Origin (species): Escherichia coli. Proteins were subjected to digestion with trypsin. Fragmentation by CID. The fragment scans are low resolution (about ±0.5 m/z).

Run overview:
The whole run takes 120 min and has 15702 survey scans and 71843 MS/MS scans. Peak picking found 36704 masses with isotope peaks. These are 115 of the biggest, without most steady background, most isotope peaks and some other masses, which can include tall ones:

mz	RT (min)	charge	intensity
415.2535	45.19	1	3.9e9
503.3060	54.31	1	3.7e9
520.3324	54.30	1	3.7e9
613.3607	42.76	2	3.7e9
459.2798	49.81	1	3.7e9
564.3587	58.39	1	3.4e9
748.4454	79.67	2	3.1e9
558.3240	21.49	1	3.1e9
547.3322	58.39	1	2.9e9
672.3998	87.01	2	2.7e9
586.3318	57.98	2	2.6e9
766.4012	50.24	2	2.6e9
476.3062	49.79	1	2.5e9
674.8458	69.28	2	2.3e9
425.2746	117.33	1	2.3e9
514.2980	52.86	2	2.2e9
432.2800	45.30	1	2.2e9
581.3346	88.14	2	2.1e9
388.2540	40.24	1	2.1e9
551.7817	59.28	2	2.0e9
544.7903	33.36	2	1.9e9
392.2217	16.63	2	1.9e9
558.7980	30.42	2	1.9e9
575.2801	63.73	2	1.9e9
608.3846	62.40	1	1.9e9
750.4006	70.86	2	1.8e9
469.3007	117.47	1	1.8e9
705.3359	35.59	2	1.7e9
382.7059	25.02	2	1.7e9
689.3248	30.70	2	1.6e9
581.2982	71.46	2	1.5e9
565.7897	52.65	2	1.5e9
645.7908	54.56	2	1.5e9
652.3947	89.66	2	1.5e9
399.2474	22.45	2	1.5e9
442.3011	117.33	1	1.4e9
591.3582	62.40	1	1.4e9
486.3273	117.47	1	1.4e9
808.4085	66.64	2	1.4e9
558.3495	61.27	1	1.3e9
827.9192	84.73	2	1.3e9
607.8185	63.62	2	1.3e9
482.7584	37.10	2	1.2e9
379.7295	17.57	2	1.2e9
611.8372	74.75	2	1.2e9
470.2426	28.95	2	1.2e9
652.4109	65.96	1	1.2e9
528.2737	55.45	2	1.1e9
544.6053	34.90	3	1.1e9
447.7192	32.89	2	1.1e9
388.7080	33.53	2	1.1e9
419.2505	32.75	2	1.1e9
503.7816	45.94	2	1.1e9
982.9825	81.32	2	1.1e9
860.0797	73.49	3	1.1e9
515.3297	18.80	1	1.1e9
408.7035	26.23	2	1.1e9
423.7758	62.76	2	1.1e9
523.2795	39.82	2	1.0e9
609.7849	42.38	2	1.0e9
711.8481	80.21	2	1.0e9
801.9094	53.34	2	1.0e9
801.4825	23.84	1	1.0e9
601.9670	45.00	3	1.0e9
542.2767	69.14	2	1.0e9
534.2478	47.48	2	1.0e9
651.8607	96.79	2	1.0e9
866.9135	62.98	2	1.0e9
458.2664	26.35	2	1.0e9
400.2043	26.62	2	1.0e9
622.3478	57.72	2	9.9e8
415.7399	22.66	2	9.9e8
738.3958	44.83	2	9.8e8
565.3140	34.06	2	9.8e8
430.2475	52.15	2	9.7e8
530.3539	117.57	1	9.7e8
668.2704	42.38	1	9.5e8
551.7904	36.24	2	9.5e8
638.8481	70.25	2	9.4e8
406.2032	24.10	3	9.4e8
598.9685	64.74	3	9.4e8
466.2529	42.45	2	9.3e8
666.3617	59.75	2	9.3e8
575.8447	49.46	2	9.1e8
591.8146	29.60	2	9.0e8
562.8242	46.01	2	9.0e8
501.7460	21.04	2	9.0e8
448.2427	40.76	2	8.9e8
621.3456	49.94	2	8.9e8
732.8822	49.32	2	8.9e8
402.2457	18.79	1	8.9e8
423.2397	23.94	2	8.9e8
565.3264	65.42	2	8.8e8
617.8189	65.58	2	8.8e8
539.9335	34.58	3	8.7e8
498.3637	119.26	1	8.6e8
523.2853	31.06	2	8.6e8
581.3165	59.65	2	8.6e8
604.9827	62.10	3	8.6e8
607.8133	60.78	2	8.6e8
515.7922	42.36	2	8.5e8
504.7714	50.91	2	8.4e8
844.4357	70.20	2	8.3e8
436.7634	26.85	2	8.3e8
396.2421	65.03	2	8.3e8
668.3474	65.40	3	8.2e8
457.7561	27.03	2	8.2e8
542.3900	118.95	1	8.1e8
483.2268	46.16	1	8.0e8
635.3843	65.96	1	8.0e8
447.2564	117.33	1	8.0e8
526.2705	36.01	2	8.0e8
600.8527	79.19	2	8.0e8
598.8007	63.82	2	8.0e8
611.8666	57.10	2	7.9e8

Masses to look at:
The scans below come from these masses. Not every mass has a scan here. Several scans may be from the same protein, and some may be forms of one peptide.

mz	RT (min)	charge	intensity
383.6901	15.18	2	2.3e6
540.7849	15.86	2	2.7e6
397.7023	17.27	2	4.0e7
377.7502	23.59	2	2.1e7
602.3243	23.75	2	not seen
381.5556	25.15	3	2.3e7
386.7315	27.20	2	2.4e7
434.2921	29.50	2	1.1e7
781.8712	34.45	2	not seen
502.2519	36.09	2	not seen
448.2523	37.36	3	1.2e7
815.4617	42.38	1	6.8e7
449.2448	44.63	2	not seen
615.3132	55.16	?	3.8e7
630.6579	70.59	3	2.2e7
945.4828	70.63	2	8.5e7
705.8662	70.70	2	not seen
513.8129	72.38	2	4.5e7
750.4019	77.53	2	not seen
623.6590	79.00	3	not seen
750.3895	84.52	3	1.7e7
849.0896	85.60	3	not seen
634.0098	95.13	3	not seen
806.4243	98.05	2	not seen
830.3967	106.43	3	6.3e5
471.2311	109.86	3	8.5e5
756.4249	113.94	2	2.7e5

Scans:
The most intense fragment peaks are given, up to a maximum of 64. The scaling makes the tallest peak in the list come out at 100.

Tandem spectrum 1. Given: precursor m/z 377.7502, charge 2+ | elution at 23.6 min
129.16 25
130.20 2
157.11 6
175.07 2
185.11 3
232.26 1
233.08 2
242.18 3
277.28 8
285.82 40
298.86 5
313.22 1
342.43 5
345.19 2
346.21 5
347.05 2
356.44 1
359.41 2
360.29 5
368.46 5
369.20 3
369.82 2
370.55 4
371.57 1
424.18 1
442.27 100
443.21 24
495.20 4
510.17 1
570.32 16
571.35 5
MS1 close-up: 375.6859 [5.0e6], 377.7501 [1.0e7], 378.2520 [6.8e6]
Match: ALKPLGR, very strong, 99%
From: Quinone-dependent D-lactate dehydrogenase (dld, P06149)
Peak identities:
129.16 25 none
130.20 2 none
157.11 6 none
175.07 2 y1
185.11 3 b2
232.26 1 none
233.08 2 none
242.18 3 none
277.28 8 none
285.82 40 y5^2+
298.86 5 none
313.22 1 none
342.43 5 y6^2+
345.19 2 y3
346.21 5 none
347.05 2 none
356.44 1 none
359.41 2 none
360.29 5 none
368.46 5 none
369.20 3 none
369.82 2 none
370.55 4 none
371.57 1 none
424.18 1 none
442.27 100 y4
443.21 24 y4 iso1
495.20 4 none
510.17 1 none
570.32 16 y5
571.35 5 y5 iso1

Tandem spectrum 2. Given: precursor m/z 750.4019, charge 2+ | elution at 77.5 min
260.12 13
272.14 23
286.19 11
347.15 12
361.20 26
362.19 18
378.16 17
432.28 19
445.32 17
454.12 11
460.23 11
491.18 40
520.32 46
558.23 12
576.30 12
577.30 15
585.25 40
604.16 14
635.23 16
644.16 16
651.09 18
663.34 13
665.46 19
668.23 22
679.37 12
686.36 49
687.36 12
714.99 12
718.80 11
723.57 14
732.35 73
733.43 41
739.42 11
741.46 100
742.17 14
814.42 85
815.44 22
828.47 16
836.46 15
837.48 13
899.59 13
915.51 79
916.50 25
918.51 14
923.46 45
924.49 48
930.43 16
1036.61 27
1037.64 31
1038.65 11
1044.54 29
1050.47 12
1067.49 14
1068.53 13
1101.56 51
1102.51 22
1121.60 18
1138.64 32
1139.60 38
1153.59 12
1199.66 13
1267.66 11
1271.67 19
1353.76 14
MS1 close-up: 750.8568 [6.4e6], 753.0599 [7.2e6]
Match: GIDLGETPEQILSK, very strong, 99%
From: Quinone-dependent D-lactate dehydrogenase (dld, P06149)
Peak identities:
260.12 13 none
272.14 23 none
286.19 11 b3
347.15 12 y3
361.20 26 none
362.19 18 none
378.16 17 none
432.28 19 none
445.32 17 none
454.12 11 none
460.23 11 y4
491.18 40 none
520.32 46 none
558.23 12 none
576.30 12 none
577.30 15 none
585.25 40 b6
604.16 14 none
635.23 16 none
644.16 16 none
651.09 18 none
663.34 13 none
665.46 19 y12^2+
668.23 22 b7-H2O
679.37 12 none
686.36 49 b7
687.36 12 b7 iso1
714.99 12 none
718.80 11 none
723.57 14 none
732.35 73 none
733.43 41 none
739.42 11 none
741.46 100 parent-H2O^2+
742.17 14 none
814.42 85 y7
815.44 22 y7 iso1
828.47 16 none
836.46 15 none
837.48 13 none
899.59 13 none
915.51 79 y8
916.50 25 y8 iso1
918.51 14 none
923.46 45 none
924.49 48 none
930.43 16 none
1036.61 27 none
1037.64 31 none
1038.65 11 none
1044.54 29 y9
1050.47 12 none
1067.49 14 none
1068.53 13 none
1101.56 51 y10
1102.51 22 y10 iso1
1121.60 18 none
1138.64 32 none
1139.60 38 none
1153.59 12 b11
1199.66 13 none
1267.66 11 none
1271.67 19 none
1353.76 14 b13

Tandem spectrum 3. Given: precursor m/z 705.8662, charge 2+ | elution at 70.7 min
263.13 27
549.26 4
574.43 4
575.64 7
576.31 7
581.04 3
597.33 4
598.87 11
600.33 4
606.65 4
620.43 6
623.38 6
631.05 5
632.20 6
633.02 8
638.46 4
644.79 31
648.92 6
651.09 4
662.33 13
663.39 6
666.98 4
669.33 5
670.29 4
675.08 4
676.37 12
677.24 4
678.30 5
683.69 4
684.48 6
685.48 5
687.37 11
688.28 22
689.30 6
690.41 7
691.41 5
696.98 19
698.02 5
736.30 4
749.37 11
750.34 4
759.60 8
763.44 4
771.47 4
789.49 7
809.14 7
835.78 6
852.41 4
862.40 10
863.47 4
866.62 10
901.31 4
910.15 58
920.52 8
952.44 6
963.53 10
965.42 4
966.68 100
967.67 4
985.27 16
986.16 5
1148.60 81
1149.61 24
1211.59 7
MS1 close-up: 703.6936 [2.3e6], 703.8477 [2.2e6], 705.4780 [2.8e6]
Match: KFTGEVSLTGQPF, very strong, 98%
From: Elongation factor Ts (tsf, P0A6P3)
Peak identities:
263.13 27 y2
549.26 4 y5
574.43 4 none
575.64 7 none
576.31 7 none
581.04 3 none
597.33 4 none
598.87 11 none
600.33 4 none
606.65 4 none
620.43 6 none
623.38 6 none
631.05 5 none
632.20 6 none
633.02 8 none
638.46 4 none
644.79 31 none
648.92 6 none
651.09 4 none
662.33 13 y6 or b6
663.39 6 none
666.98 4 none
669.33 5 none
670.29 4 none
675.08 4 none
676.37 12 none
677.24 4 none
678.30 5 none
683.69 4 none
684.48 6 none
685.48 5 none
687.37 11 none
688.28 22 none
689.30 6 none
690.41 7 none
691.41 5 none
696.98 19 parent-H2O^2+
698.02 5 none
736.30 4 none
749.37 11 y7 or b7
750.34 4 none
759.60 8 none
763.44 4 none
771.47 4 none
789.49 7 none
809.14 7 none
835.78 6 none
852.41 4 none
862.40 10 b8
863.47 4 b8 iso1
866.62 10 none
901.31 4 none
910.15 58 none
920.52 8 none
952.44 6 none
963.53 10 b9
965.42 4 none
966.68 100 none
967.67 4 none
985.27 16 none
986.16 5 none
1148.60 81 b11
1149.61 24 b11 iso1
1211.59 7 none

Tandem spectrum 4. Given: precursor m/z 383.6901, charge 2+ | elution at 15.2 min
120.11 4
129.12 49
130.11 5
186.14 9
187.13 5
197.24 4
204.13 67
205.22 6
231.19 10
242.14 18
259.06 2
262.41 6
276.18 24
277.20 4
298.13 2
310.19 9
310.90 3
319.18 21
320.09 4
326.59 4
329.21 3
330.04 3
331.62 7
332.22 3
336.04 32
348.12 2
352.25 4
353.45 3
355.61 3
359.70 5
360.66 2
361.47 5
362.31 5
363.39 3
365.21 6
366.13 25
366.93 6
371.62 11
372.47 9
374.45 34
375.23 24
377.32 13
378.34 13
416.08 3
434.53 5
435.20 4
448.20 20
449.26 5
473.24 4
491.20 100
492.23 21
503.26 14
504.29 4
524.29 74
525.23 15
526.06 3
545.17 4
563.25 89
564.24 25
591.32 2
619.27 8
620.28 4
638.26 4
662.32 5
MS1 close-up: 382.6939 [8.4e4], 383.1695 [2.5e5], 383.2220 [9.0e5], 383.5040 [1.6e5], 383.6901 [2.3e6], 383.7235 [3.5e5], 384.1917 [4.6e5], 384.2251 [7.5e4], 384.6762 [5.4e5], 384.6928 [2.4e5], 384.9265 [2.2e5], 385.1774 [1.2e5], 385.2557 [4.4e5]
Match: FKGDDGK, very strong, 99%
From: NADP-dependent 3-hydroxy acid dehydrogenase YdfG (ydfG, P39831)
Peak identities:
120.11 4 none
129.12 49 y1-H2O
130.11 5 none
186.14 9 y2-H2O
187.13 5 none
197.24 4 none
204.13 67 y2
205.22 6 none
231.19 10 none
242.14 18 none
259.06 2 b2-NH3
262.41 6 none
276.18 24 b2
277.20 4 none
298.13 2 none
310.19 9 y6^2+
310.90 3 none
319.18 21 y3
320.09 4 none
326.59 4 none
329.21 3 none
330.04 3 none
331.62 7 none
332.22 3 none
336.04 32 none
348.12 2 none
352.25 4 none
353.45 3 none
355.61 3 none
359.70 5 none
360.66 2 none
361.47 5 none
362.31 5 none
363.39 3 none
365.21 6 none
366.13 25 none
366.93 6 none
371.62 11 none
372.47 9 none
374.45 34 parent-H2O^2+
375.23 24 none
377.32 13 none
378.34 13 none
416.08 3 none
434.53 5 none
435.20 4 none
448.20 20 b4
449.26 5 b4 iso1
473.24 4 y5-H2O
491.20 100 y5
492.23 21 y5 iso1
503.26 14 none
504.29 4 none
524.29 74 none
525.23 15 none
526.06 3 none
545.17 4 b5-H2O
563.25 89 b5
564.24 25 b5 iso1
591.32 2 none
619.27 8 y6
620.28 4 b6
638.26 4 none
662.32 5 none

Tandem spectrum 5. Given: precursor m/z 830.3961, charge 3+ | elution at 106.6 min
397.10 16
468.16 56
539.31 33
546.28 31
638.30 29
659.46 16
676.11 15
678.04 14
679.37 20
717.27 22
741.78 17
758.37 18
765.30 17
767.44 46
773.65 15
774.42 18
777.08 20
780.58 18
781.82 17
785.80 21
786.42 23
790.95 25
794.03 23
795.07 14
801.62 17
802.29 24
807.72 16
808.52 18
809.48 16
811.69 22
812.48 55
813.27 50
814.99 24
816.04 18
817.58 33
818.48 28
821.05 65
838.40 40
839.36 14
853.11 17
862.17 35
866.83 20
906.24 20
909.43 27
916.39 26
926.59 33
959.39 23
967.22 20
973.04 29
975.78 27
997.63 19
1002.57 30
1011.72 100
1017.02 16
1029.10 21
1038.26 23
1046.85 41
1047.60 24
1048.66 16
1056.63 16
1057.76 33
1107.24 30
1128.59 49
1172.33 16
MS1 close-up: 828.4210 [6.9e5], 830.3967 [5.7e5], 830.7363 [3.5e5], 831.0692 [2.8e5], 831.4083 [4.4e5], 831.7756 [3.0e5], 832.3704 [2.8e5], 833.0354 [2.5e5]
Match: FEVGEGIEKVETDFAAEVAAM[Dioxidation]SK, strong, 90%
From: Elongation factor Ts (tsf, P0A6P3)
Peak identities:
397.10 16 y3
468.16 56 y4
539.31 33 y5
546.28 31 none
638.30 29 y6
659.46 16 none
676.11 15 none
678.04 14 none
679.37 20 none
717.27 22 b13^2+
741.78 17 none
758.37 18 none
765.30 17 none
767.44 46 y7
773.65 15 none
774.42 18 none
777.08 20 none
780.58 18 none
781.82 17 none
785.80 21 none
786.42 23 none
790.95 25 b14^2+
794.03 23 none
795.07 14 none
801.62 17 none
802.29 24 none
807.72 16 none
808.52 18 none
809.48 16 none
811.69 22 none
812.48 55 none
813.27 50 none
814.99 24 y15^2+
816.04 18 none
817.58 33 b15-H2O^2+
818.48 28 none
821.05 65 none
838.40 40 y8
839.36 14 y8 iso1
853.11 17 none
862.17 35 b16^2+
866.83 20 none
906.24 20 none
909.43 27 y9
916.39 26 none
926.59 33 b17^2+
959.39 23 none
967.22 20 none
973.04 29 none
975.78 27 none
997.63 19 none
1002.57 30 b19-H2O^2+
1011.72 100 b19^2+
1017.02 16 none
1029.10 21 y19^2+
1038.26 23 none
1046.85 41 b20^2+
1047.60 24 none
1048.66 16 none
1056.63 16 y10
1057.76 33 y20^2+
1107.24 30 y21^2+
1128.59 49 b21^2+
1172.33 16 b22^2+

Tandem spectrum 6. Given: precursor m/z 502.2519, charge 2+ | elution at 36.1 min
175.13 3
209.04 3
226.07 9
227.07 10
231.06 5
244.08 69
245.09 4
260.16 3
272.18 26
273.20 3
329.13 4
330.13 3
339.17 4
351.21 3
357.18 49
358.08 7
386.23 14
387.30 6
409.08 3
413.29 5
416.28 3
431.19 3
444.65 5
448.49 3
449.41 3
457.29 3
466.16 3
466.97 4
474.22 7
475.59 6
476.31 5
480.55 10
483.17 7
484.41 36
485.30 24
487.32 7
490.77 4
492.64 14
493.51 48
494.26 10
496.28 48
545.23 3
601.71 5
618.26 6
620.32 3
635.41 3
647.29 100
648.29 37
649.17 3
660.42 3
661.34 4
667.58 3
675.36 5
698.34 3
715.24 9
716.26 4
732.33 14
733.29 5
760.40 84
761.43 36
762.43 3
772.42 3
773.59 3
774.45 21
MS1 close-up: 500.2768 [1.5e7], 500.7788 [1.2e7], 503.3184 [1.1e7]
Match: DQIFNNPR, very strong, 99%
From: Dipeptide transport ATP-binding protein DppF (dppF, P37313)
Peak identities:
175.13 3 y1
209.04 3 none
226.07 9 b2-H2O
227.07 10 b2-NH3
231.06 5 none
244.08 69 b2
245.09 4 none
260.16 3 none
272.18 26 y2
273.20 3 none
329.13 4 a3
330.13 3 none
339.17 4 b3-H2O
351.21 3 none
357.18 49 b3
358.08 7 b3 iso1
386.23 14 y3
387.30 6 none
409.08 3 none
413.29 5 none
416.28 3 none
431.19 3 none
444.65 5 none
448.49 3 none
449.41 3 none
457.29 3 none
466.16 3 none
466.97 4 none
474.22 7 none
475.59 6 none
476.31 5 none
480.55 10 none
483.17 7 none
484.41 36 none
485.30 24 none
487.32 7 none
490.77 4 none
492.64 14 none
493.51 48 parent-H2O^2+
494.26 10 none
496.28 48 none
545.23 3 none
601.71 5 none
618.26 6 b5
620.32 3 none
635.41 3 none
647.29 100 y5
648.29 37 y5 iso1
649.17 3 none
660.42 3 none
661.34 4 none
667.58 3 none
675.36 5 none
698.34 3 none
715.24 9 b6-NH3
716.26 4 b6-NH3 iso1
732.33 14 b6
733.29 5 b6 iso1
760.40 84 y6
761.43 36 y6 iso1
762.43 3 none
772.42 3 none
773.59 3 none
774.45 21 none

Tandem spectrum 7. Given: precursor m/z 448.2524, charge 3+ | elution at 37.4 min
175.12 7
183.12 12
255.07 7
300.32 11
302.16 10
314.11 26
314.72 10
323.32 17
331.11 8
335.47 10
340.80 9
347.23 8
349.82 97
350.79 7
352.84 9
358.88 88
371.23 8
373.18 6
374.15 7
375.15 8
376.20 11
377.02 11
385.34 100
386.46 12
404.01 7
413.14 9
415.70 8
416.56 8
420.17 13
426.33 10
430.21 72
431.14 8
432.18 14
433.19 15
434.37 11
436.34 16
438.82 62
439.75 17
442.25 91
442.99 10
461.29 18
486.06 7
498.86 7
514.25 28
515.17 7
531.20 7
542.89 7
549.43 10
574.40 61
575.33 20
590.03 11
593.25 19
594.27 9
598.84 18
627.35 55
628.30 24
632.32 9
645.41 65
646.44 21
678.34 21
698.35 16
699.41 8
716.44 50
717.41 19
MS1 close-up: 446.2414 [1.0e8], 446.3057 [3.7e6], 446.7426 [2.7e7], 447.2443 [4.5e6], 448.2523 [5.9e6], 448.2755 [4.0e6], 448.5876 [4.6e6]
Match: RGGADGIAAINTVK, very strong, 99%
From: NAD-dependent dihydropyrimidine dehydrogenase subunit PreA (preA, Q8X643)
Peak identities:
175.12 7 none
183.12 12 none
255.07 7 none
300.32 11 none
302.16 10 none
314.11 26 none
314.72 10 none
323.32 17 y6^2+
331.11 8 none
335.47 10 none
340.80 9 b8-H2O^2+
347.23 8 y3
349.82 97 b8^2+
350.79 7 none
352.84 9 none
358.88 88 y7^2+
371.23 8 none
373.18 6 none
374.15 7 none
375.15 8 none
376.20 11 none
377.02 11 none
385.34 100 b9^2+
386.46 12 none
404.01 7 none
413.14 9 none
415.70 8 none
416.56 8 none
420.17 13 none
426.33 10 none
430.21 72 none
431.14 8 none
432.18 14 none
433.19 15 none
434.37 11 none
436.34 16 none
438.82 62 none
439.75 17 none
442.25 91 none
442.99 10 none
461.29 18 y4
486.06 7 none
498.86 7 b11^2+
514.25 28 b6
515.17 7 b6 iso1
531.20 7 none
542.89 7 none
549.43 10 b12^2+
574.40 61 y5
575.33 20 y5 iso1
590.03 11 none
593.25 19 none
594.27 9 none
598.84 18 b13^2+
627.35 55 b7
628.30 24 b7 iso1
632.32 9 none
645.41 65 y6
646.44 21 y6 iso1
678.34 21 none
698.35 16 b8
699.41 8 none
716.44 50 y7
717.41 19 y7 iso1

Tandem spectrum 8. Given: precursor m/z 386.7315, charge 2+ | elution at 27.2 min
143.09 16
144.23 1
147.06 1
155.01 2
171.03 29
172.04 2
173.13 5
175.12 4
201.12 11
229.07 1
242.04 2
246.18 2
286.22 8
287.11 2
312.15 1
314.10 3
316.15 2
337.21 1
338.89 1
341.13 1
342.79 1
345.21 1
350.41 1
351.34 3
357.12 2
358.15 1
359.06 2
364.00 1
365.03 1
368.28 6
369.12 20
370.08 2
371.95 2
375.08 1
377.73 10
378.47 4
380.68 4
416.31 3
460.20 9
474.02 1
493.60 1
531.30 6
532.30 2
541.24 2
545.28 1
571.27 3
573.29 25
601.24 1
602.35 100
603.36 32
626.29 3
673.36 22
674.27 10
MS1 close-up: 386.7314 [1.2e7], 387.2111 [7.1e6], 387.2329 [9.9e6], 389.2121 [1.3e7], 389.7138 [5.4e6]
Match: VAADGVIK, very strong, 99%
From: Elongation factor Ts (tsf, P0A6P3)
Peak identities:
143.09 16 a2
144.23 1 none
147.06 1 none
155.01 2 none
171.03 29 b2
172.04 2 none
173.13 5 none
175.12 4 none
201.12 11 none
229.07 1 none
242.04 2 b3
246.18 2 none
286.22 8 none
287.11 2 none
312.15 1 none
314.10 3 none
316.15 2 none
337.21 1 none
338.89 1 none
341.13 1 none
342.79 1 none
345.21 1 none
350.41 1 none
351.34 3 none
357.12 2 b4
358.15 1 none
359.06 2 none
364.00 1 none
365.03 1 none
368.28 6 none
369.12 20 none
370.08 2 none
371.95 2 none
375.08 1 none
377.73 10 parent-H2O^2+
378.47 4 none
380.68 4 none
416.31 3 y4
460.20 9 none
474.02 1 none
493.60 1 none
531.30 6 y5
532.30 2 y5 iso1
541.24 2 none
545.28 1 none
571.27 3 none
573.29 25 none
601.24 1 none
602.35 100 y6
603.36 32 y6 iso1
626.29 3 b7
673.36 22 y7
674.27 10 y7 iso1

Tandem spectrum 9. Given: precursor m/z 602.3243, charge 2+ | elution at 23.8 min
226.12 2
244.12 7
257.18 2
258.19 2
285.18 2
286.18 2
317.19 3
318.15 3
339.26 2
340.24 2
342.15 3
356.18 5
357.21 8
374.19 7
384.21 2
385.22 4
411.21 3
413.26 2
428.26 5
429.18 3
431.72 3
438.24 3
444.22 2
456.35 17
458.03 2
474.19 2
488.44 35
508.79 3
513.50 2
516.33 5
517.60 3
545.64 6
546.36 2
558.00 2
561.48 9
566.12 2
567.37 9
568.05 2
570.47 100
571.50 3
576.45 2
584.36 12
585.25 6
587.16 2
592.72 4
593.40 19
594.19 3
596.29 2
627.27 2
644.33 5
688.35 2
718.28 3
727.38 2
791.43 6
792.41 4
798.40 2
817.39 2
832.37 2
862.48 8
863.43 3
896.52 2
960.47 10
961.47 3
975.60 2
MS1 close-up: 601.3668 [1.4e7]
Match: LDIAM[Oxidation]QSGKPK, very strong, 99%
From: Elongation factor Ts (tsf, P0A6P3)
Peak identities:
226.12 2 y2-H2O
244.12 7 y2
257.18 2 none
258.19 2 none
285.18 2 none
286.18 2 none
317.19 3 none
318.15 3 none
339.26 2 none
340.24 2 none
342.15 3 b3
356.18 5 none
357.21 8 none
374.19 7 none
384.21 2 none
385.22 4 a4
411.21 3 y4-H2O
413.26 2 none
428.26 5 none
429.18 3 none
431.72 3 y8^2+
438.24 3 none
444.22 2 none
456.35 17 none
458.03 2 none
474.19 2 none
488.44 35 y9^2+
508.79 3 none
513.50 2 none
516.33 5 y5
517.60 3 none
545.64 6 none
546.36 2 none
558.00 2 none
561.48 9 none
566.12 2 none
567.37 9 none
568.05 2 none
570.47 100 none
571.50 3 none
576.45 2 none
584.36 12 none
585.25 6 none
587.16 2 none
592.72 4 none
593.40 19 parent-H2O^2+
594.19 3 none
596.29 2 none
627.27 2 y6-NH3
644.33 5 y6
688.35 2 b6
718.28 3 none
727.38 2 none
791.43 6 y7
792.41 4 y7 iso1
798.40 2 none
817.39 2 none
832.37 2 b8
862.48 8 y8
863.43 3 y8 iso1
896.52 2 none
960.47 10 b9
961.47 3 b9 iso1
975.60 2 none

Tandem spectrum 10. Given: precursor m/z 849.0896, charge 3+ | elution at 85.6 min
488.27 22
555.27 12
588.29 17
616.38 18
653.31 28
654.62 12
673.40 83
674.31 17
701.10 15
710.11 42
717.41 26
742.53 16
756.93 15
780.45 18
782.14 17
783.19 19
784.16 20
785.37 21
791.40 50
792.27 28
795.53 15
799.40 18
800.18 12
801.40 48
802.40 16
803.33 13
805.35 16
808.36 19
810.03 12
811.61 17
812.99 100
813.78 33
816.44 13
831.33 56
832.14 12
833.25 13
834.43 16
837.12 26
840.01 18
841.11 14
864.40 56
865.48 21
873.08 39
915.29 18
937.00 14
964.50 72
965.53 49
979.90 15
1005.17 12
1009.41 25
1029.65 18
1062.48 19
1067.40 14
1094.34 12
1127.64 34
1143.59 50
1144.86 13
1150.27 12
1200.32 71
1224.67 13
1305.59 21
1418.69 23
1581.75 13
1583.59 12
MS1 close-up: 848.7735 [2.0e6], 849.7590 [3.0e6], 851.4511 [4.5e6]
Match: LLTM[Oxidation]IEM[Oxidation]PTGGELYYQGQDLLK, very strong, 99%
From: Dipeptide transport ATP-binding protein DppF (dppF, P37313)
Peak identities:
488.27 22 y4
555.27 12 none
588.29 17 b5
616.38 18 y5
653.31 28 b12^2+
654.62 12 none
673.40 83 y6
674.31 17 y6 iso1
701.10 15 none
710.11 42 b13^2+
717.41 26 b6
742.53 16 y13^2+
756.93 15 none
780.45 18 none
782.14 17 none
783.19 19 none
784.16 20 none
785.37 21 none
791.40 50 b14^2+
792.27 28 none
795.53 15 none
799.40 18 none
800.18 12 none
801.40 48 y7
802.40 16 y7 iso1
803.33 13 none
805.35 16 none
808.36 19 none
810.03 12 none
811.61 17 none
812.99 100 none
813.78 33 none
816.44 13 none
831.33 56 none
832.14 12 none
833.25 13 none
834.43 16 none
837.12 26 none
840.01 18 none
841.11 14 none
864.40 56 b7
865.48 21 b7 iso1
873.08 39 b15^2+
915.29 18 none
937.00 14 b16^2+
964.50 72 y8
965.53 49 none
979.90 15 none
1005.17 12 none
1009.41 25 none
1029.65 18 b18^2+
1062.48 19 b9
1067.40 14 none
1094.34 12 none
1127.64 34 y9
1143.59 50 b20^2+
1144.86 13 none
1150.27 12 none
1200.32 71 b21^2+
1224.67 13 none
1305.59 21 b12
1418.69 23 b13
1581.75 13 b14
1583.59 12 none

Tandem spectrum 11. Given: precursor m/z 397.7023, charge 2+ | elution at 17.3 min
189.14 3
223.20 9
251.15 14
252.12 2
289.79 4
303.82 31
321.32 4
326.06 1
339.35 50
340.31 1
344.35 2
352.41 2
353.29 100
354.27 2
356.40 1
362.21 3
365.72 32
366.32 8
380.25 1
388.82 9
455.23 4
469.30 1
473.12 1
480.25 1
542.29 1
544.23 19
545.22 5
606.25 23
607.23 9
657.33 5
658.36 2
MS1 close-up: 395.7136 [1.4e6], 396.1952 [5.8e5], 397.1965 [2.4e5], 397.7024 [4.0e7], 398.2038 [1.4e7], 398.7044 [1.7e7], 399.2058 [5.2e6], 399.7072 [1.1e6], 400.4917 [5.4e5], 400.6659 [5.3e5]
Match: HIAM[Oxidation]HVA, very strong, 99%
From: Elongation factor Ts (tsf, P0A6P3)
Peak identities:
189.14 3 y2
223.20 9 a2
251.15 14 b2
252.12 2 none
289.79 4 none
303.82 31 b5^2+
321.32 4 none
326.06 1 none
339.35 50 none
340.31 1 none
344.35 2 none
352.41 2 none
353.29 100 b6^2+
354.27 2 none
356.40 1 none
362.21 3 none
365.72 32 none
366.32 8 none
380.25 1 none
388.82 9 parent-H2O^2+
455.23 4 y4-H2O
469.30 1 none
473.12 1 none
480.25 1 none
542.29 1 none
544.23 19 y5
545.22 5 y5 iso1
606.25 23 b5
607.23 9 b5 iso1
657.33 5 y6
658.36 2 y6 iso1

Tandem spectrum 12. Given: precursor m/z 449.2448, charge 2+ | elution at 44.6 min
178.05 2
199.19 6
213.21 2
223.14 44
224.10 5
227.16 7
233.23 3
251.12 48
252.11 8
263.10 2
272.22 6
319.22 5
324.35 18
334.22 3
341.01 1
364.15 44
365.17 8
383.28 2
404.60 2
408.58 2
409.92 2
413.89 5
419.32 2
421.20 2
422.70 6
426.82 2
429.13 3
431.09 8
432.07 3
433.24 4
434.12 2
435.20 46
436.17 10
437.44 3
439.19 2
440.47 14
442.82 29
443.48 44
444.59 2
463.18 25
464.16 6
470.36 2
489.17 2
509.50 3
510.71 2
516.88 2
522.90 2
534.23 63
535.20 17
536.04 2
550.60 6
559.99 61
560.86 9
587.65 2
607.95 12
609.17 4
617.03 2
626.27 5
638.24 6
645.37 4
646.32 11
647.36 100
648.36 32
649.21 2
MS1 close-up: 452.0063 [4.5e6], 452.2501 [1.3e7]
Match: SYIVYPR, very strong, 98%
From: NAD-dependent dihydropyrimidine dehydrogenase subunit PreA (preA, Q8X643)
Peak identities:
178.05 2 none
199.19 6 none
213.21 2 none
223.14 44 a2
224.10 5 none
227.16 7 none
233.23 3 none
251.12 48 b2
252.11 8 none
263.10 2 none
272.22 6 y2
319.22 5 none
324.35 18 y5^2+
334.22 3 none
341.01 1 none
364.15 44 b3
365.17 8 b3 iso1
383.28 2 none
404.60 2 none
408.58 2 none
409.92 2 none
413.89 5 none
419.32 2 none
421.20 2 none
422.70 6 none
426.82 2 none
429.13 3 none
431.09 8 none
432.07 3 none
433.24 4 none
434.12 2 none
435.20 46 y3
436.17 10 y3 iso1
437.44 3 none
439.19 2 none
440.47 14 parent-H2O^2+
442.82 29 none
443.48 44 none
444.59 2 none
463.18 25 b4
464.16 6 b4 iso1
470.36 2 none
489.17 2 none
509.50 3 none
510.71 2 none
516.88 2 none
522.90 2 none
534.23 63 y4
535.20 17 y4 iso1
536.04 2 none
550.60 6 none
559.99 61 none
560.86 9 none
587.65 2 none
607.95 12 none
609.17 4 none
617.03 2 none
626.27 5 b5
638.24 6 none
645.37 4 none
646.32 11 none
647.36 100 y5
648.36 32 y5 iso1
649.21 2 none

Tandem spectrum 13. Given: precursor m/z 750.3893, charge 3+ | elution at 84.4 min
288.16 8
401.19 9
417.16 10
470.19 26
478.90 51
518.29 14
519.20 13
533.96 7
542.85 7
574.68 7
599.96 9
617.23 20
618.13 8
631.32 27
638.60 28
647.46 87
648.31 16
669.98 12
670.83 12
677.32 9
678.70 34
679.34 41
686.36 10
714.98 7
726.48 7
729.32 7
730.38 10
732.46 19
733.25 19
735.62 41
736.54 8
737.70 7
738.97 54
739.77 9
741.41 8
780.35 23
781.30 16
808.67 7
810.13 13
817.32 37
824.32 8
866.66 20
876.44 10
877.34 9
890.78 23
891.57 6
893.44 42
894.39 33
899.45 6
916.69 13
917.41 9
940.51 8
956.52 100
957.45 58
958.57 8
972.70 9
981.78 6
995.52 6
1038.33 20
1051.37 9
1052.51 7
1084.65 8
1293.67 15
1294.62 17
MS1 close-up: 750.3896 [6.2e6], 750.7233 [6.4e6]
Match: NQQVFYIGTNQPEVLTEIR, very strong, 99%
From: Quinone-dependent D-lactate dehydrogenase (dld, P06149)
Peak identities:
288.16 8 y2
401.19 9 none
417.16 10 y3
470.19 26 b4
478.90 51 y8^2+
518.29 14 y4
519.20 13 none
533.96 7 y9-H2O^2+
542.85 7 y9^2+
574.68 7 none
599.96 9 y10^2+
617.23 20 b5
618.13 8 b5 iso1
631.32 27 y5
638.60 28 none
647.46 87 b11^2+
648.31 16 none
669.98 12 y12-H2O^2+
670.83 12 none
677.32 9 none
678.70 34 none
679.34 41 y12^2+
686.36 10 none
714.98 7 none
726.48 7 y13-H2O^2+
729.32 7 none
730.38 10 y6
732.46 19 none
733.25 19 none
735.62 41 y13^2+
736.54 8 none
737.70 7 none
738.97 54 none
739.77 9 none
741.41 8 none
780.35 23 b6
781.30 16 none
808.67 7 none
810.13 13 b14^2+
817.32 37 y14^2+
824.32 8 none
866.66 20 b15^2+
876.44 10 b7-NH3
877.34 9 none
890.78 23 y15^2+
891.57 6 none
893.44 42 b7
894.39 33 none
899.45 6 none
916.69 13 none
917.41 9 b16^2+
940.51 8 none
956.52 100 y8
957.45 58 y8 iso1
958.57 8 none
972.70 9 b17-H2O^2+
981.78 6 none
995.52 6 none
1038.33 20 b18^2+
1051.37 9 b9
1052.51 7 b9 iso1
1084.65 8 y9
1293.67 15 b11
1294.62 17 none

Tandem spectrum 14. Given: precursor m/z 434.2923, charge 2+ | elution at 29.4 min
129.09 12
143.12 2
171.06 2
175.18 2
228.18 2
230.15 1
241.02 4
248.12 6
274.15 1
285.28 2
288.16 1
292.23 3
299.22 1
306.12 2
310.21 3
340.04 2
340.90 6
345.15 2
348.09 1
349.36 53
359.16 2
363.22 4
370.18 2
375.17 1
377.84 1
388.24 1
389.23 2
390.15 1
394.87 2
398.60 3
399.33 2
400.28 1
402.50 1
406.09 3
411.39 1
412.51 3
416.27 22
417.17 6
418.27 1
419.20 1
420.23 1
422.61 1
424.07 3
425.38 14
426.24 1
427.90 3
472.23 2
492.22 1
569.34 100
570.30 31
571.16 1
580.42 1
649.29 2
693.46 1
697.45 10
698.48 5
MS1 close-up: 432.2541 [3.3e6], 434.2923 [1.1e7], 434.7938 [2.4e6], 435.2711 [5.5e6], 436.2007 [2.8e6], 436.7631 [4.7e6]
Match: AVKPIALR, very strong, 99%
From: NAD-dependent dihydropyrimidine dehydrogenase subunit PreA (preA, Q8X643)
Peak identities:
129.09 12 none
143.12 2 none
171.06 2 none
175.18 2 none
228.18 2 none
230.15 1 none
241.02 4 none
248.12 6 none
274.15 1 none
285.28 2 y5^2+
288.16 1 none
292.23 3 none
299.22 1 none
306.12 2 none
310.21 3 none
340.04 2 none
340.90 6 none
345.15 2 none
348.09 1 none
349.36 53 y6^2+
359.16 2 y3
363.22 4 none
370.18 2 none
375.17 1 none
377.84 1 none
388.24 1 none
389.23 2 none
390.15 1 none
394.87 2 none
398.60 3 none
399.33 2 none
400.28 1 none
402.50 1 none
406.09 3 none
411.39 1 none
412.51 3 none
416.27 22 none
417.17 6 none
418.27 1 none
419.20 1 none
420.23 1 none
422.61 1 none
424.07 3 none
425.38 14 parent-H2O^2+
426.24 1 none
427.90 3 none
472.23 2 none
492.22 1 none
569.34 100 y5
570.30 31 y5 iso1
571.16 1 none
580.42 1 none
649.29 2 none
693.46 1 none
697.45 10 y6
698.48 5 y6 iso1

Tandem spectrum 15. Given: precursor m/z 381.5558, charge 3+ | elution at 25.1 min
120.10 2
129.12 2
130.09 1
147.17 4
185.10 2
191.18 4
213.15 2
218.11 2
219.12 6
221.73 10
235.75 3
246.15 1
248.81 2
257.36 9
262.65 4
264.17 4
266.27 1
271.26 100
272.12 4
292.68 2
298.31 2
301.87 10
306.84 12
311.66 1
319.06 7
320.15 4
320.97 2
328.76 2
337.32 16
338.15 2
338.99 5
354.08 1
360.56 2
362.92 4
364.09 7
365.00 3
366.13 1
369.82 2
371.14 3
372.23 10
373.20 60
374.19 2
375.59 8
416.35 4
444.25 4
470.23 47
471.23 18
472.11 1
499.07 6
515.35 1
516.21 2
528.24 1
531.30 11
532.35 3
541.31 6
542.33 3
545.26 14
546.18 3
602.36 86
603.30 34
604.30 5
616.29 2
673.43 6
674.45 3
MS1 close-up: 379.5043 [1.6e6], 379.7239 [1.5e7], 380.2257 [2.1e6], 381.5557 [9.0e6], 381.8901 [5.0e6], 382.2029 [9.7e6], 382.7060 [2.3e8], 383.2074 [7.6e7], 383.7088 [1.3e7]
Compared with scan 8, the neutral mass is about 370.20 Da heavier. The peaks in common include that scan's y4, y5, y6 and y7. Shifted by that mass: that scan's b2 to 541.31 (b6 here).
Match: KAGNVAADGVIK, very strong, 99%
From: Elongation factor Ts (tsf, P0A6P3)
Peak identities:
120.10 2 none
129.12 2 none
130.09 1 none
147.17 4 y1
185.10 2 none
191.18 4 none
213.15 2 none
218.11 2 none
219.12 6 none
221.73 10 none
235.75 3 none
246.15 1 none
248.81 2 none
257.36 9 none
262.65 4 none
264.17 4 none
266.27 1 none
271.26 100 b6^2+
272.12 4 none
292.68 2 none
298.31 2 none
301.87 10 y6^2+
306.84 12 b7^2+
311.66 1 none
319.06 7 none
320.15 4 none
320.97 2 none
328.76 2 none
337.32 16 y7^2+
338.15 2 none
338.99 5 none
354.08 1 none
360.56 2 none
362.92 4 none
364.09 7 none
365.00 3 none
366.13 1 none
369.82 2 none
371.14 3 b4
372.23 10 none
373.20 60 none
374.19 2 none
375.59 8 none
416.35 4 y4
444.25 4 none
470.23 47 b5
471.23 18 b5 iso1
472.11 1 none
499.07 6 none
515.35 1 none
516.21 2 none
528.24 1 none
531.30 11 y5
532.35 3 y5 iso1
541.31 6 b6
542.33 3 b6 iso1
545.26 14 none
546.18 3 none
602.36 86 y6
603.30 34 y6 iso1
604.30 5 none
616.29 2 none
673.43 6 y7
674.45 3 y7 iso1

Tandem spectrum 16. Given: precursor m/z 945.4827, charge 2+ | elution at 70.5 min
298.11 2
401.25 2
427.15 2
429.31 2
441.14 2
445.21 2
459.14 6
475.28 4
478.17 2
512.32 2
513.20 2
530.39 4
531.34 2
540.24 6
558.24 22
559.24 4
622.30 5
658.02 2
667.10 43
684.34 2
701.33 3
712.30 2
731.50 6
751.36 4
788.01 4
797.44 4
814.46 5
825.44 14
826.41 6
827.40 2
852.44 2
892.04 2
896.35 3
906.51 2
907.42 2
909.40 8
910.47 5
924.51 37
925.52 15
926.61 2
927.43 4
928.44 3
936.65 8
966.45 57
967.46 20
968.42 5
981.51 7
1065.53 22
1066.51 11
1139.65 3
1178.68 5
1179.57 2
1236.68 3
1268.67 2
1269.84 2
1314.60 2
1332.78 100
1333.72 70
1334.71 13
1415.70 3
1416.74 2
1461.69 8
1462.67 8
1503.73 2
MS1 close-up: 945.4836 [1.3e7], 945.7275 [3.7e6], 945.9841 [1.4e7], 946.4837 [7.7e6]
Match: VTDIEPGLVGGTEFSNVR, very strong, 99%
From: NADP-dependent 3-hydroxy acid dehydrogenase YdfG (ydfG, P39831)
Peak identities:
298.11 2 b3-H2O
401.25 2 a4
427.15 2 none
429.31 2 b4
441.14 2 none
445.21 2 none
459.14 6 none
475.28 4 y4
478.17 2 none
512.32 2 none
513.20 2 none
530.39 4 a5
531.34 2 none
540.24 6 b5-H2O
558.24 22 b5
559.24 4 b5 iso1
622.30 5 y5
658.02 2 none
667.10 43 y13^2+
684.34 2 a7
701.33 3 none
712.30 2 b7
731.50 6 y14^2+
751.36 4 y6
788.01 4 y15^2+
797.44 4 a8
814.46 5 none
825.44 14 b8
826.41 6 b8 iso1
827.40 2 none
852.44 2 y7
892.04 2 none
896.35 3 none
906.51 2 b9-H2O
907.42 2 none
909.40 8 y8
910.47 5 y8 iso1
924.51 37 b9
925.52 15 b9 iso1
926.61 2 none
927.43 4 none
928.44 3 none
936.65 8 parent-H2O^2+
966.45 57 y9
967.46 20 y9 iso1
968.42 5 none
981.51 7 b10
1065.53 22 y10
1066.51 11 y10 iso1
1139.65 3 b12
1178.68 5 y11
1179.57 2 y11 iso1
1236.68 3 none
1268.67 2 b13
1269.84 2 b13 iso1
1314.60 2 y13-H2O
1332.78 100 y13
1333.72 70 y13 iso1
1334.71 13 none
1415.70 3 b14
1416.74 2 b14 iso1
1461.69 8 y14
1462.67 8 y14 iso1
1503.73 2 none

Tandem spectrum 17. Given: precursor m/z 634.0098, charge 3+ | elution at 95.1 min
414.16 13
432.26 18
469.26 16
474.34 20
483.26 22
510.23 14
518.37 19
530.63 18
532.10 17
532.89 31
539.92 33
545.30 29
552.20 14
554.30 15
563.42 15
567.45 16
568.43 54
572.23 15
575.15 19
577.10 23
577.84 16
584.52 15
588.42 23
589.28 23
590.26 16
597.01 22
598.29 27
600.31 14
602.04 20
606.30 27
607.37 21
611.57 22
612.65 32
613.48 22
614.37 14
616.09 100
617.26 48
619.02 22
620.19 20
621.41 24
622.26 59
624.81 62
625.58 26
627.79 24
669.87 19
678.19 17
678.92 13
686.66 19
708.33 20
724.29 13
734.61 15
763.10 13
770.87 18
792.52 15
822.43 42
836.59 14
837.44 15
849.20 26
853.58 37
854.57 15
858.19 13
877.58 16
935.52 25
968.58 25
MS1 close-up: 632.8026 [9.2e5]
Match: VSHGQLETILNYIDIGK, very strong, 99%
From: Aldehyde dehydrogenase B (aldB, P37685)
Peak identities:
414.16 13 none
432.26 18 y4
469.26 16 none
474.34 20 none
483.26 22 b9^2+
510.23 14 none
518.37 19 none
530.63 18 none
532.10 17 none
532.89 31 none
539.92 33 b10^2+
545.30 29 y5
552.20 14 none
554.30 15 none
563.42 15 none
567.45 16 none
568.43 54 none
572.23 15 none
575.15 19 none
577.10 23 none
577.84 16 none
584.52 15 none
588.42 23 none
589.28 23 none
590.26 16 none
597.01 22 b11^2+
598.29 27 none
600.31 14 none
602.04 20 none
606.30 27 none
607.37 21 none
611.57 22 none
612.65 32 none
613.48 22 none
614.37 14 none
616.09 100 none
617.26 48 none
619.02 22 none
620.19 20 none
621.41 24 none
622.26 59 b6
624.81 62 none
625.58 26 none
627.79 24 none
669.87 19 none
678.19 17 none
678.92 13 none
686.66 19 none
708.33 20 y6
724.29 13 none
734.61 15 none
763.10 13 none
770.87 18 none
792.52 15 b14^2+
822.43 42 y7
836.59 14 none
837.44 15 none
849.20 26 none
853.58 37 none
854.57 15 none
858.19 13 none
877.58 16 b16^2+
935.52 25 y8
968.58 25 none

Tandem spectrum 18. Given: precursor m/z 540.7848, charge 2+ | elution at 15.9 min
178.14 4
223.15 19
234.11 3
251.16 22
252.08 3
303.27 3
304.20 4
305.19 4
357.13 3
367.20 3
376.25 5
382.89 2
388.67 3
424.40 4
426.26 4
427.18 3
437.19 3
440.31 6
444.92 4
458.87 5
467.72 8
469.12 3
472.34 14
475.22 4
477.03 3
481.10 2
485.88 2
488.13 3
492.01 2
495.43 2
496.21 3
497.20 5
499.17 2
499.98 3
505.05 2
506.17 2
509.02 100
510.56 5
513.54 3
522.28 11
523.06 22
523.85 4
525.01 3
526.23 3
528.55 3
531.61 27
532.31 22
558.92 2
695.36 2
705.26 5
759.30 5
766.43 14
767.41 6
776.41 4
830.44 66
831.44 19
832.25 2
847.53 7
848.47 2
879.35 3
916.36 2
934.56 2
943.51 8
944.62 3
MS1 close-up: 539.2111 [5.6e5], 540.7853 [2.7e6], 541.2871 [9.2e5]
Against scan 11, this peptide measures about 286.17 Da heavier. Recurring here: scan 11's b2. Shifted by that mass: scan 11's y2 to 475.22 (y5 here), y5 to 830.44 (y8 here), y6 to 943.51 (y9 here).
Match: HIAM[Oxidation]HVAASK, very strong, 99%
From: Elongation factor Ts (tsf, P0A6P3)
Peak identities:
178.14 4 none
223.15 19 a2
234.11 3 y2
251.16 22 b2
252.08 3 none
303.27 3 none
304.20 4 b3-H2O
305.19 4 y3
357.13 3 none
367.20 3 none
376.25 5 y4
382.89 2 none
388.67 3 none
424.40 4 none
426.26 4 none
427.18 3 none
437.19 3 none
440.31 6 none
444.92 4 none
458.87 5 none
467.72 8 none
469.12 3 none
472.34 14 y9^2+
475.22 4 y5
477.03 3 none
481.10 2 none
485.88 2 none
488.13 3 none
492.01 2 none
495.43 2 none
496.21 3 none
497.20 5 none
499.17 2 none
499.98 3 none
505.05 2 none
506.17 2 none
509.02 100 none
510.56 5 none
513.54 3 none
522.28 11 none
523.06 22 none
523.85 4 none
525.01 3 none
526.23 3 none
528.55 3 none
531.61 27 parent-H2O^2+
532.31 22 none
558.92 2 none
695.36 2 none
705.26 5 b6
759.30 5 none
766.43 14 none
767.41 6 none
776.41 4 b7
830.44 66 y8
831.44 19 y8 iso1
832.25 2 none
847.53 7 b8
848.47 2 b8 iso1
879.35 3 none
916.36 2 b9-H2O
934.56 2 b9
943.51 8 y9
944.62 3 y9 iso1

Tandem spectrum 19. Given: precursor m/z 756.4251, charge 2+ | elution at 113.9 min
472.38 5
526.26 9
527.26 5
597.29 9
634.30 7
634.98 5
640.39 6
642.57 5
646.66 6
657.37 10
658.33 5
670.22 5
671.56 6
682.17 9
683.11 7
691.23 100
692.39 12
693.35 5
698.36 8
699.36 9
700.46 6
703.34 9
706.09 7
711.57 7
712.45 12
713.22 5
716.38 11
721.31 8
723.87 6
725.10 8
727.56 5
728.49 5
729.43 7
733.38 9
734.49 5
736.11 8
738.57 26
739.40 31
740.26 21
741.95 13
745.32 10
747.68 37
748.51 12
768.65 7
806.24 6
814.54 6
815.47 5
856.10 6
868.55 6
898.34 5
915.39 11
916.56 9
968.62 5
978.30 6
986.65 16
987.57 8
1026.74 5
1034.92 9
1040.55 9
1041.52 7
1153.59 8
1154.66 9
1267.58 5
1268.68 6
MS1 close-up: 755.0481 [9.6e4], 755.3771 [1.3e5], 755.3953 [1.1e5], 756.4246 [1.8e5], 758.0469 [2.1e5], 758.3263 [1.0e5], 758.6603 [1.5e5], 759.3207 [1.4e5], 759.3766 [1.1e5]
Match: QGIQVATGDGILNLL, very strong, 99%
From: Methionyl-tRNA formyltransferase (fmt, Q8X8F1)
Peak identities:
472.38 5 y4
526.26 9 b5
527.26 5 none
597.29 9 b6
634.30 7 none
634.98 5 none
640.39 6 none
642.57 5 none
646.66 6 none
657.37 10 none
658.33 5 none
670.22 5 none
671.56 6 none
682.17 9 none
683.11 7 none
691.23 100 none
692.39 12 none
693.35 5 none
698.36 8 b7
699.36 9 none
700.46 6 none
703.34 9 none
706.09 7 none
711.57 7 none
712.45 12 none
713.22 5 none
716.38 11 none
721.31 8 none
723.87 6 none
725.10 8 none
727.56 5 none
728.49 5 none
729.43 7 none
733.38 9 none
734.49 5 none
736.11 8 none
738.57 26 none
739.40 31 y7-H2O
740.26 21 none
741.95 13 none
745.32 10 none
747.68 37 parent-H2O^2+
748.51 12 none
768.65 7 none
806.24 6 none
814.54 6 y8
815.47 5 none
856.10 6 none
868.55 6 none
898.34 5 none
915.39 11 y9
916.56 9 none
968.62 5 none
978.30 6 none
986.65 16 y10
987.57 8 y10 iso1
1026.74 5 none
1034.92 9 none
1040.55 9 b11
1041.52 7 b11 iso1
1153.59 8 b12
1154.66 9 none
1267.58 5 b13
1268.68 6 none

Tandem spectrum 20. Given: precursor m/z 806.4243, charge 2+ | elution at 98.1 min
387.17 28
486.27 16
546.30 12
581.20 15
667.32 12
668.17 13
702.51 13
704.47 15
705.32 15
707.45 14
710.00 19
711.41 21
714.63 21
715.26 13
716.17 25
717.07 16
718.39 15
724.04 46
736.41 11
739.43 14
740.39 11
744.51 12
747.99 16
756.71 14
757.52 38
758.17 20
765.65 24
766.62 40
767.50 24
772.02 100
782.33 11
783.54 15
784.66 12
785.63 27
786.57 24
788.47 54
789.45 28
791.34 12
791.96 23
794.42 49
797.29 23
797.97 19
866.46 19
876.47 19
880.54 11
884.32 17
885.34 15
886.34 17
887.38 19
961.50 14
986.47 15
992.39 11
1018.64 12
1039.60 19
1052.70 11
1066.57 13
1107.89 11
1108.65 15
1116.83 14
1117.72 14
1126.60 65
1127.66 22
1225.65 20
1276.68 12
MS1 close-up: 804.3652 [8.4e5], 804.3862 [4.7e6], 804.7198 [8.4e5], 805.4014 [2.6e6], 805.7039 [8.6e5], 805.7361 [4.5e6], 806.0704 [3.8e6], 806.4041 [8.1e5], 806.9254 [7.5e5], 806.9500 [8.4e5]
Match: C[Carbamidomethyl]LLVSYSDKPLGLF, very strong, 99%
From: Aldehyde dehydrogenase B (aldB, P37685)
Peak identities:
387.17 28 b3
486.27 16 b4
546.30 12 y5
581.20 15 none
667.32 12 none
668.17 13 none
702.51 13 none
704.47 15 none
705.32 15 none
707.45 14 none
710.00 19 none
711.41 21 none
714.63 21 none
715.26 13 none
716.17 25 none
717.07 16 none
718.39 15 b6-H2O
724.04 46 b13^2+
736.41 11 b6
739.43 14 none
740.39 11 none
744.51 12 none
747.99 16 none
756.71 14 none
757.52 38 none
758.17 20 none
765.65 24 none
766.62 40 none
767.50 24 none
772.02 100 none
782.33 11 none
783.54 15 none
784.66 12 none
785.63 27 none
786.57 24 none
788.47 54 none
789.45 28 y7
791.34 12 none
791.96 23 none
794.42 49 none
797.29 23 parent-H2O^2+
797.97 19 none
866.46 19 none
876.47 19 y8
880.54 11 none
884.32 17 none
885.34 15 none
886.34 17 none
887.38 19 none
961.50 14 none
986.47 15 none
992.39 11 none
1018.64 12 none
1039.60 19 y9
1052.70 11 none
1066.57 13 b9
1107.89 11 none
1108.65 15 none
1116.83 14 none
1117.72 14 none
1126.60 65 y10
1127.66 22 y10 iso1
1225.65 20 y11
1276.68 12 b11

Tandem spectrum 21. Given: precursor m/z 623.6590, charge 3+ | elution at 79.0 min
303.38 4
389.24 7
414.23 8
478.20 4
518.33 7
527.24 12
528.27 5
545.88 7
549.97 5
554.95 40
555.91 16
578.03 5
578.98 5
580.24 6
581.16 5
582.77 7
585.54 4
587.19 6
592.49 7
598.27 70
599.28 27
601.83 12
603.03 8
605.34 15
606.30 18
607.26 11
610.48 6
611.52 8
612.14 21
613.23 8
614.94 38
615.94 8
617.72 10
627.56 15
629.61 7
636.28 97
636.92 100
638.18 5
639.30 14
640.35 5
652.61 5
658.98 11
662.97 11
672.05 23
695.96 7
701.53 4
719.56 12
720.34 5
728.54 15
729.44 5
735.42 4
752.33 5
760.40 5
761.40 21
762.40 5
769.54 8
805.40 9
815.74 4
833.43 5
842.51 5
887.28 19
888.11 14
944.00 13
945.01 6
Match: GEQVLAYPGTTLYSLEK, very strong, 99%
From: Quinone-dependent D-lactate dehydrogenase (dld, P06149)
Peak identities:
303.38 4 none
389.24 7 y3
414.23 8 b4
478.20 4 none
518.33 7 none
527.24 12 b5
528.27 5 b5 iso1
545.88 7 none
549.97 5 none
554.95 40 y10^2+
555.91 16 none
578.03 5 none
578.98 5 none
580.24 6 b6-H2O
581.16 5 none
582.77 7 none
585.54 4 none
587.19 6 none
592.49 7 none
598.27 70 b6
599.28 27 b6 iso1
601.83 12 none
603.03 8 none
605.34 15 none
606.30 18 none
607.26 11 none
610.48 6 none
611.52 8 none
612.14 21 none
613.23 8 none
614.94 38 none
615.94 8 none
617.72 10 parent-H2O^3+
627.56 15 none
629.61 7 none
636.28 97 y11^2+
636.92 100 none
638.18 5 none
639.30 14 y5
640.35 5 y5 iso1
652.61 5 none
658.98 11 none
662.97 11 y12-H2O^2+
672.05 23 y12^2+
695.96 7 none
701.53 4 none
719.56 12 y13-H2O^2+
720.34 5 none
728.54 15 y13^2+
729.44 5 none
735.42 4 none
752.33 5 y6
760.40 5 none
761.40 21 b7
762.40 5 b7 iso1
769.54 8 none
805.40 9 none
815.74 4 none
833.43 5 none
842.51 5 none
887.28 19 none
888.11 14 none
944.00 13 none
945.01 6 none

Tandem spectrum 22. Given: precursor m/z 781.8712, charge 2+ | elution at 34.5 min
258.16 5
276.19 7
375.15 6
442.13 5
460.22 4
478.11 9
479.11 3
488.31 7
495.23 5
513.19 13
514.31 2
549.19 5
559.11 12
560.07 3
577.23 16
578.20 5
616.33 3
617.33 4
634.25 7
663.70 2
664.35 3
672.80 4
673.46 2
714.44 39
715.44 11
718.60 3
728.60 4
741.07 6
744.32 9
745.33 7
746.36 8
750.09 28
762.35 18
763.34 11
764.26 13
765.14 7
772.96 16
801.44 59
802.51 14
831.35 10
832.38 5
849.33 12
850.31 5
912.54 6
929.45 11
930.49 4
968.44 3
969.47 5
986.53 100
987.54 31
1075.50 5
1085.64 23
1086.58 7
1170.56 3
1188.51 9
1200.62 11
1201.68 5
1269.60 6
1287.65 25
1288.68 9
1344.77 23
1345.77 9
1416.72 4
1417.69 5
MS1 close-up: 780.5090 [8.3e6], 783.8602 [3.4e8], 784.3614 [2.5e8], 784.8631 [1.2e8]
Match: AM[Oxidation]GSDVGQSPELVEK, very strong, 99%
From: NAD-dependent dihydropyrimidine dehydrogenase subunit PreA (preA, Q8X643)
Peak identities:
258.16 5 none
276.19 7 none
375.15 6 y3
442.13 5 none
460.22 4 b5-H2O
478.11 9 b5
479.11 3 b5 iso1
488.31 7 y4
495.23 5 none
513.19 13 none
514.31 2 none
549.19 5 a6
559.11 12 b6-H2O
560.07 3 b6-H2O iso1
577.23 16 b6
578.20 5 b6 iso1
616.33 3 b7-H2O
617.33 4 y5
634.25 7 b7
663.70 2 none
664.35 3 none
672.80 4 y13^2+
673.46 2 none
714.44 39 y6
715.44 11 y6 iso1
718.60 3 none
728.60 4 none
741.07 6 none
744.32 9 b8-H2O
745.33 7 none
746.36 8 y14^2+
750.09 28 none
762.35 18 b8
763.34 11 b8 iso1
764.26 13 none
765.14 7 none
772.96 16 parent-H2O^2+
801.44 59 y7
802.51 14 y7 iso1
831.35 10 b9-H2O
832.38 5 none
849.33 12 b9
850.31 5 b9 iso1
912.54 6 y8-NH3
929.45 11 y8
930.49 4 y8 iso1
968.44 3 y9-H2O
969.47 5 y9-NH3
986.53 100 y9
987.54 31 y9 iso1
1075.50 5 b11
1085.64 23 y10
1086.58 7 y10 iso1
1170.56 3 b12-H2O
1188.51 9 b12
1200.62 11 y11
1201.68 5 y11 iso1
1269.60 6 none
1287.65 25 y12
1288.68 9 y12 iso1
1344.77 23 y13
1345.77 9 y13 iso1
1416.72 4 b14
1417.69 5 b14 iso1

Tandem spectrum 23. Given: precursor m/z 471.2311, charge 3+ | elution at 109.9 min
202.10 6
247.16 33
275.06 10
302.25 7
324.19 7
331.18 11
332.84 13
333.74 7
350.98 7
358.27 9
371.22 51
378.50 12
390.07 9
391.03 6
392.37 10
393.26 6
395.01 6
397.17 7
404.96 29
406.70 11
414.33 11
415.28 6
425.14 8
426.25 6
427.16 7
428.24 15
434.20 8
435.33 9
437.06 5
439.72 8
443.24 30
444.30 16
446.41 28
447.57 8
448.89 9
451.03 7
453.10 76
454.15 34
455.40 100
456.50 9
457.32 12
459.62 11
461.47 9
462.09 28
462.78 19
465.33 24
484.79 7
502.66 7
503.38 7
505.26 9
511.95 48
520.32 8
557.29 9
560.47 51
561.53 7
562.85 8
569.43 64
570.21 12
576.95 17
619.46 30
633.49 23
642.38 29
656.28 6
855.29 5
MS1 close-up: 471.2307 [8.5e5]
Match: [Acetyl]-MTETQIYENIK, strong, 90%
From: Transcription factor (Z3269, A0A9Q7EC52)
Peak identities:
202.10 6 none
247.16 33 a2
275.06 10 b2
302.25 7 none
324.19 7 none
331.18 11 none
332.84 13 none
333.74 7 none
350.98 7 none
358.27 9 none
371.22 51 none
378.50 12 none
390.07 9 none
391.03 6 none
392.37 10 none
393.26 6 none
395.01 6 none
397.17 7 none
404.96 29 none
406.70 11 none
414.33 11 none
415.28 6 none
425.14 8 none
426.25 6 none
427.16 7 none
428.24 15 none
434.20 8 none
435.33 9 none
437.06 5 none
439.72 8 none
443.24 30 none
444.30 16 none
446.41 28 none
447.57 8 none
448.89 9 none
451.03 7 none
453.10 76 none
454.15 34 none
455.40 100 b7^2+
456.50 9 none
457.32 12 none
459.62 11 none
461.47 9 none
462.09 28 none
462.78 19 none
465.33 24 parent-H2O^3+
484.79 7 none
502.66 7 none
503.38 7 y4
505.26 9 b4
511.95 48 none
520.32 8 none
557.29 9 none
560.47 51 y9-H2O^2+
561.53 7 none
562.85 8 none
569.43 64 y9^2+
570.21 12 none
576.95 17 b9^2+
619.46 30 none
633.49 23 none
642.38 29 none
656.28 6 none
855.29 5 none

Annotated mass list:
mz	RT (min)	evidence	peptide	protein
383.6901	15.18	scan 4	FKGDDGK	ydfG
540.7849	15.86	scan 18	HIAM[Oxidation]HVAASK	tsf
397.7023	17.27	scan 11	HIAM[Oxidation]HVA	tsf
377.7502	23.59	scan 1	ALKPLGR	dld
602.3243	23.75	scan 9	LDIAM[Oxidation]QSGKPK	tsf
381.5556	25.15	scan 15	KAGNVAADGVIK	tsf
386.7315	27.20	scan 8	VAADGVIK	tsf
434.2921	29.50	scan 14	AVKPIALR	preA
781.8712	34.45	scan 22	AM[Oxidation]GSDVGQSPELVEK	preA
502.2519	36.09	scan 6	DQIFNNPR	dppF
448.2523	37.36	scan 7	RGGADGIAAINTVK	preA
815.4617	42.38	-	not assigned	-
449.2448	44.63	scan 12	SYIVYPR	preA
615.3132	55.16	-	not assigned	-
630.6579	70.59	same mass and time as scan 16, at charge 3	VTDIEPGLVGGTEFSNVR	ydfG
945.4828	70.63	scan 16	VTDIEPGLVGGTEFSNVR	ydfG
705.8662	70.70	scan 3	KFTGEVSLTGQPF	tsf
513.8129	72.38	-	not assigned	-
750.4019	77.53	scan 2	GIDLGETPEQILSK	dld
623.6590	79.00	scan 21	GEQVLAYPGTTLYSLEK	dld
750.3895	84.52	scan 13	NQQVFYIGTNQPEVLTEIR	dld
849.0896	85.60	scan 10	LLTM[Oxidation]IEM[Oxidation]PTGGELYYQGQDLLK	dppF
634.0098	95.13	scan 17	VSHGQLETILNYIDIGK	aldB
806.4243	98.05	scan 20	C[Carbamidomethyl]LLVSYSDKPLGLF	aldB
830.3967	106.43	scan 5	FEVGEGIEKVETDFAAEVAAM[Dioxidation]SK	tsf
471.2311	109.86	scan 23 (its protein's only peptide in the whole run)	[Acetyl]-MTETQIYENIK	Transcription factor (A0A9Q7EC52) (rests on one peptide)
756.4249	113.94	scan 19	QGIQVATGDGILNLL	fmt

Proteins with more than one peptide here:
- Scans 1, 2, 13 and 21: 4 peptides of Quinone-dependent D-lactate dehydrogenase (dld, P06149). These scans cover residues 113-136, 192-205 and 275-293 of its 571 residues.
- Scans 3, 5, 8, 9, 11, 15 and 18: 7 peptides of Elongation factor Ts (tsf, P0A6P3). These scans cover residues 52-63, 168-177, 199-209, 222-234 and 259-281 of its 283 residues.
- Scans 4 and 16: 2 peptides of NADP-dependent 3-hydroxy acid dehydrogenase YdfG (ydfG, P39831). These scans cover residues 172-196 of its 248 residues.
- Scans 6 and 10: 2 peptides of Dipeptide transport ATP-binding protein DppF (dppF, P37313). These scans cover residues 67-88 and 247-254 of its 334 residues.
- Scans 7, 12, 14 and 22: 4 peptides of NAD-dependent dihydropyrimidine dehydrogenase subunit PreA (preA, Q8X643). These scans cover residues 144-158, 191-204, 233-240 and 332-338 of its 411 residues.
- Scans 17 and 20: 2 peptides of Aldehyde dehydrogenase B (aldB, P37685). These scans cover residues 350-366 and 499-512 of its 512 residues.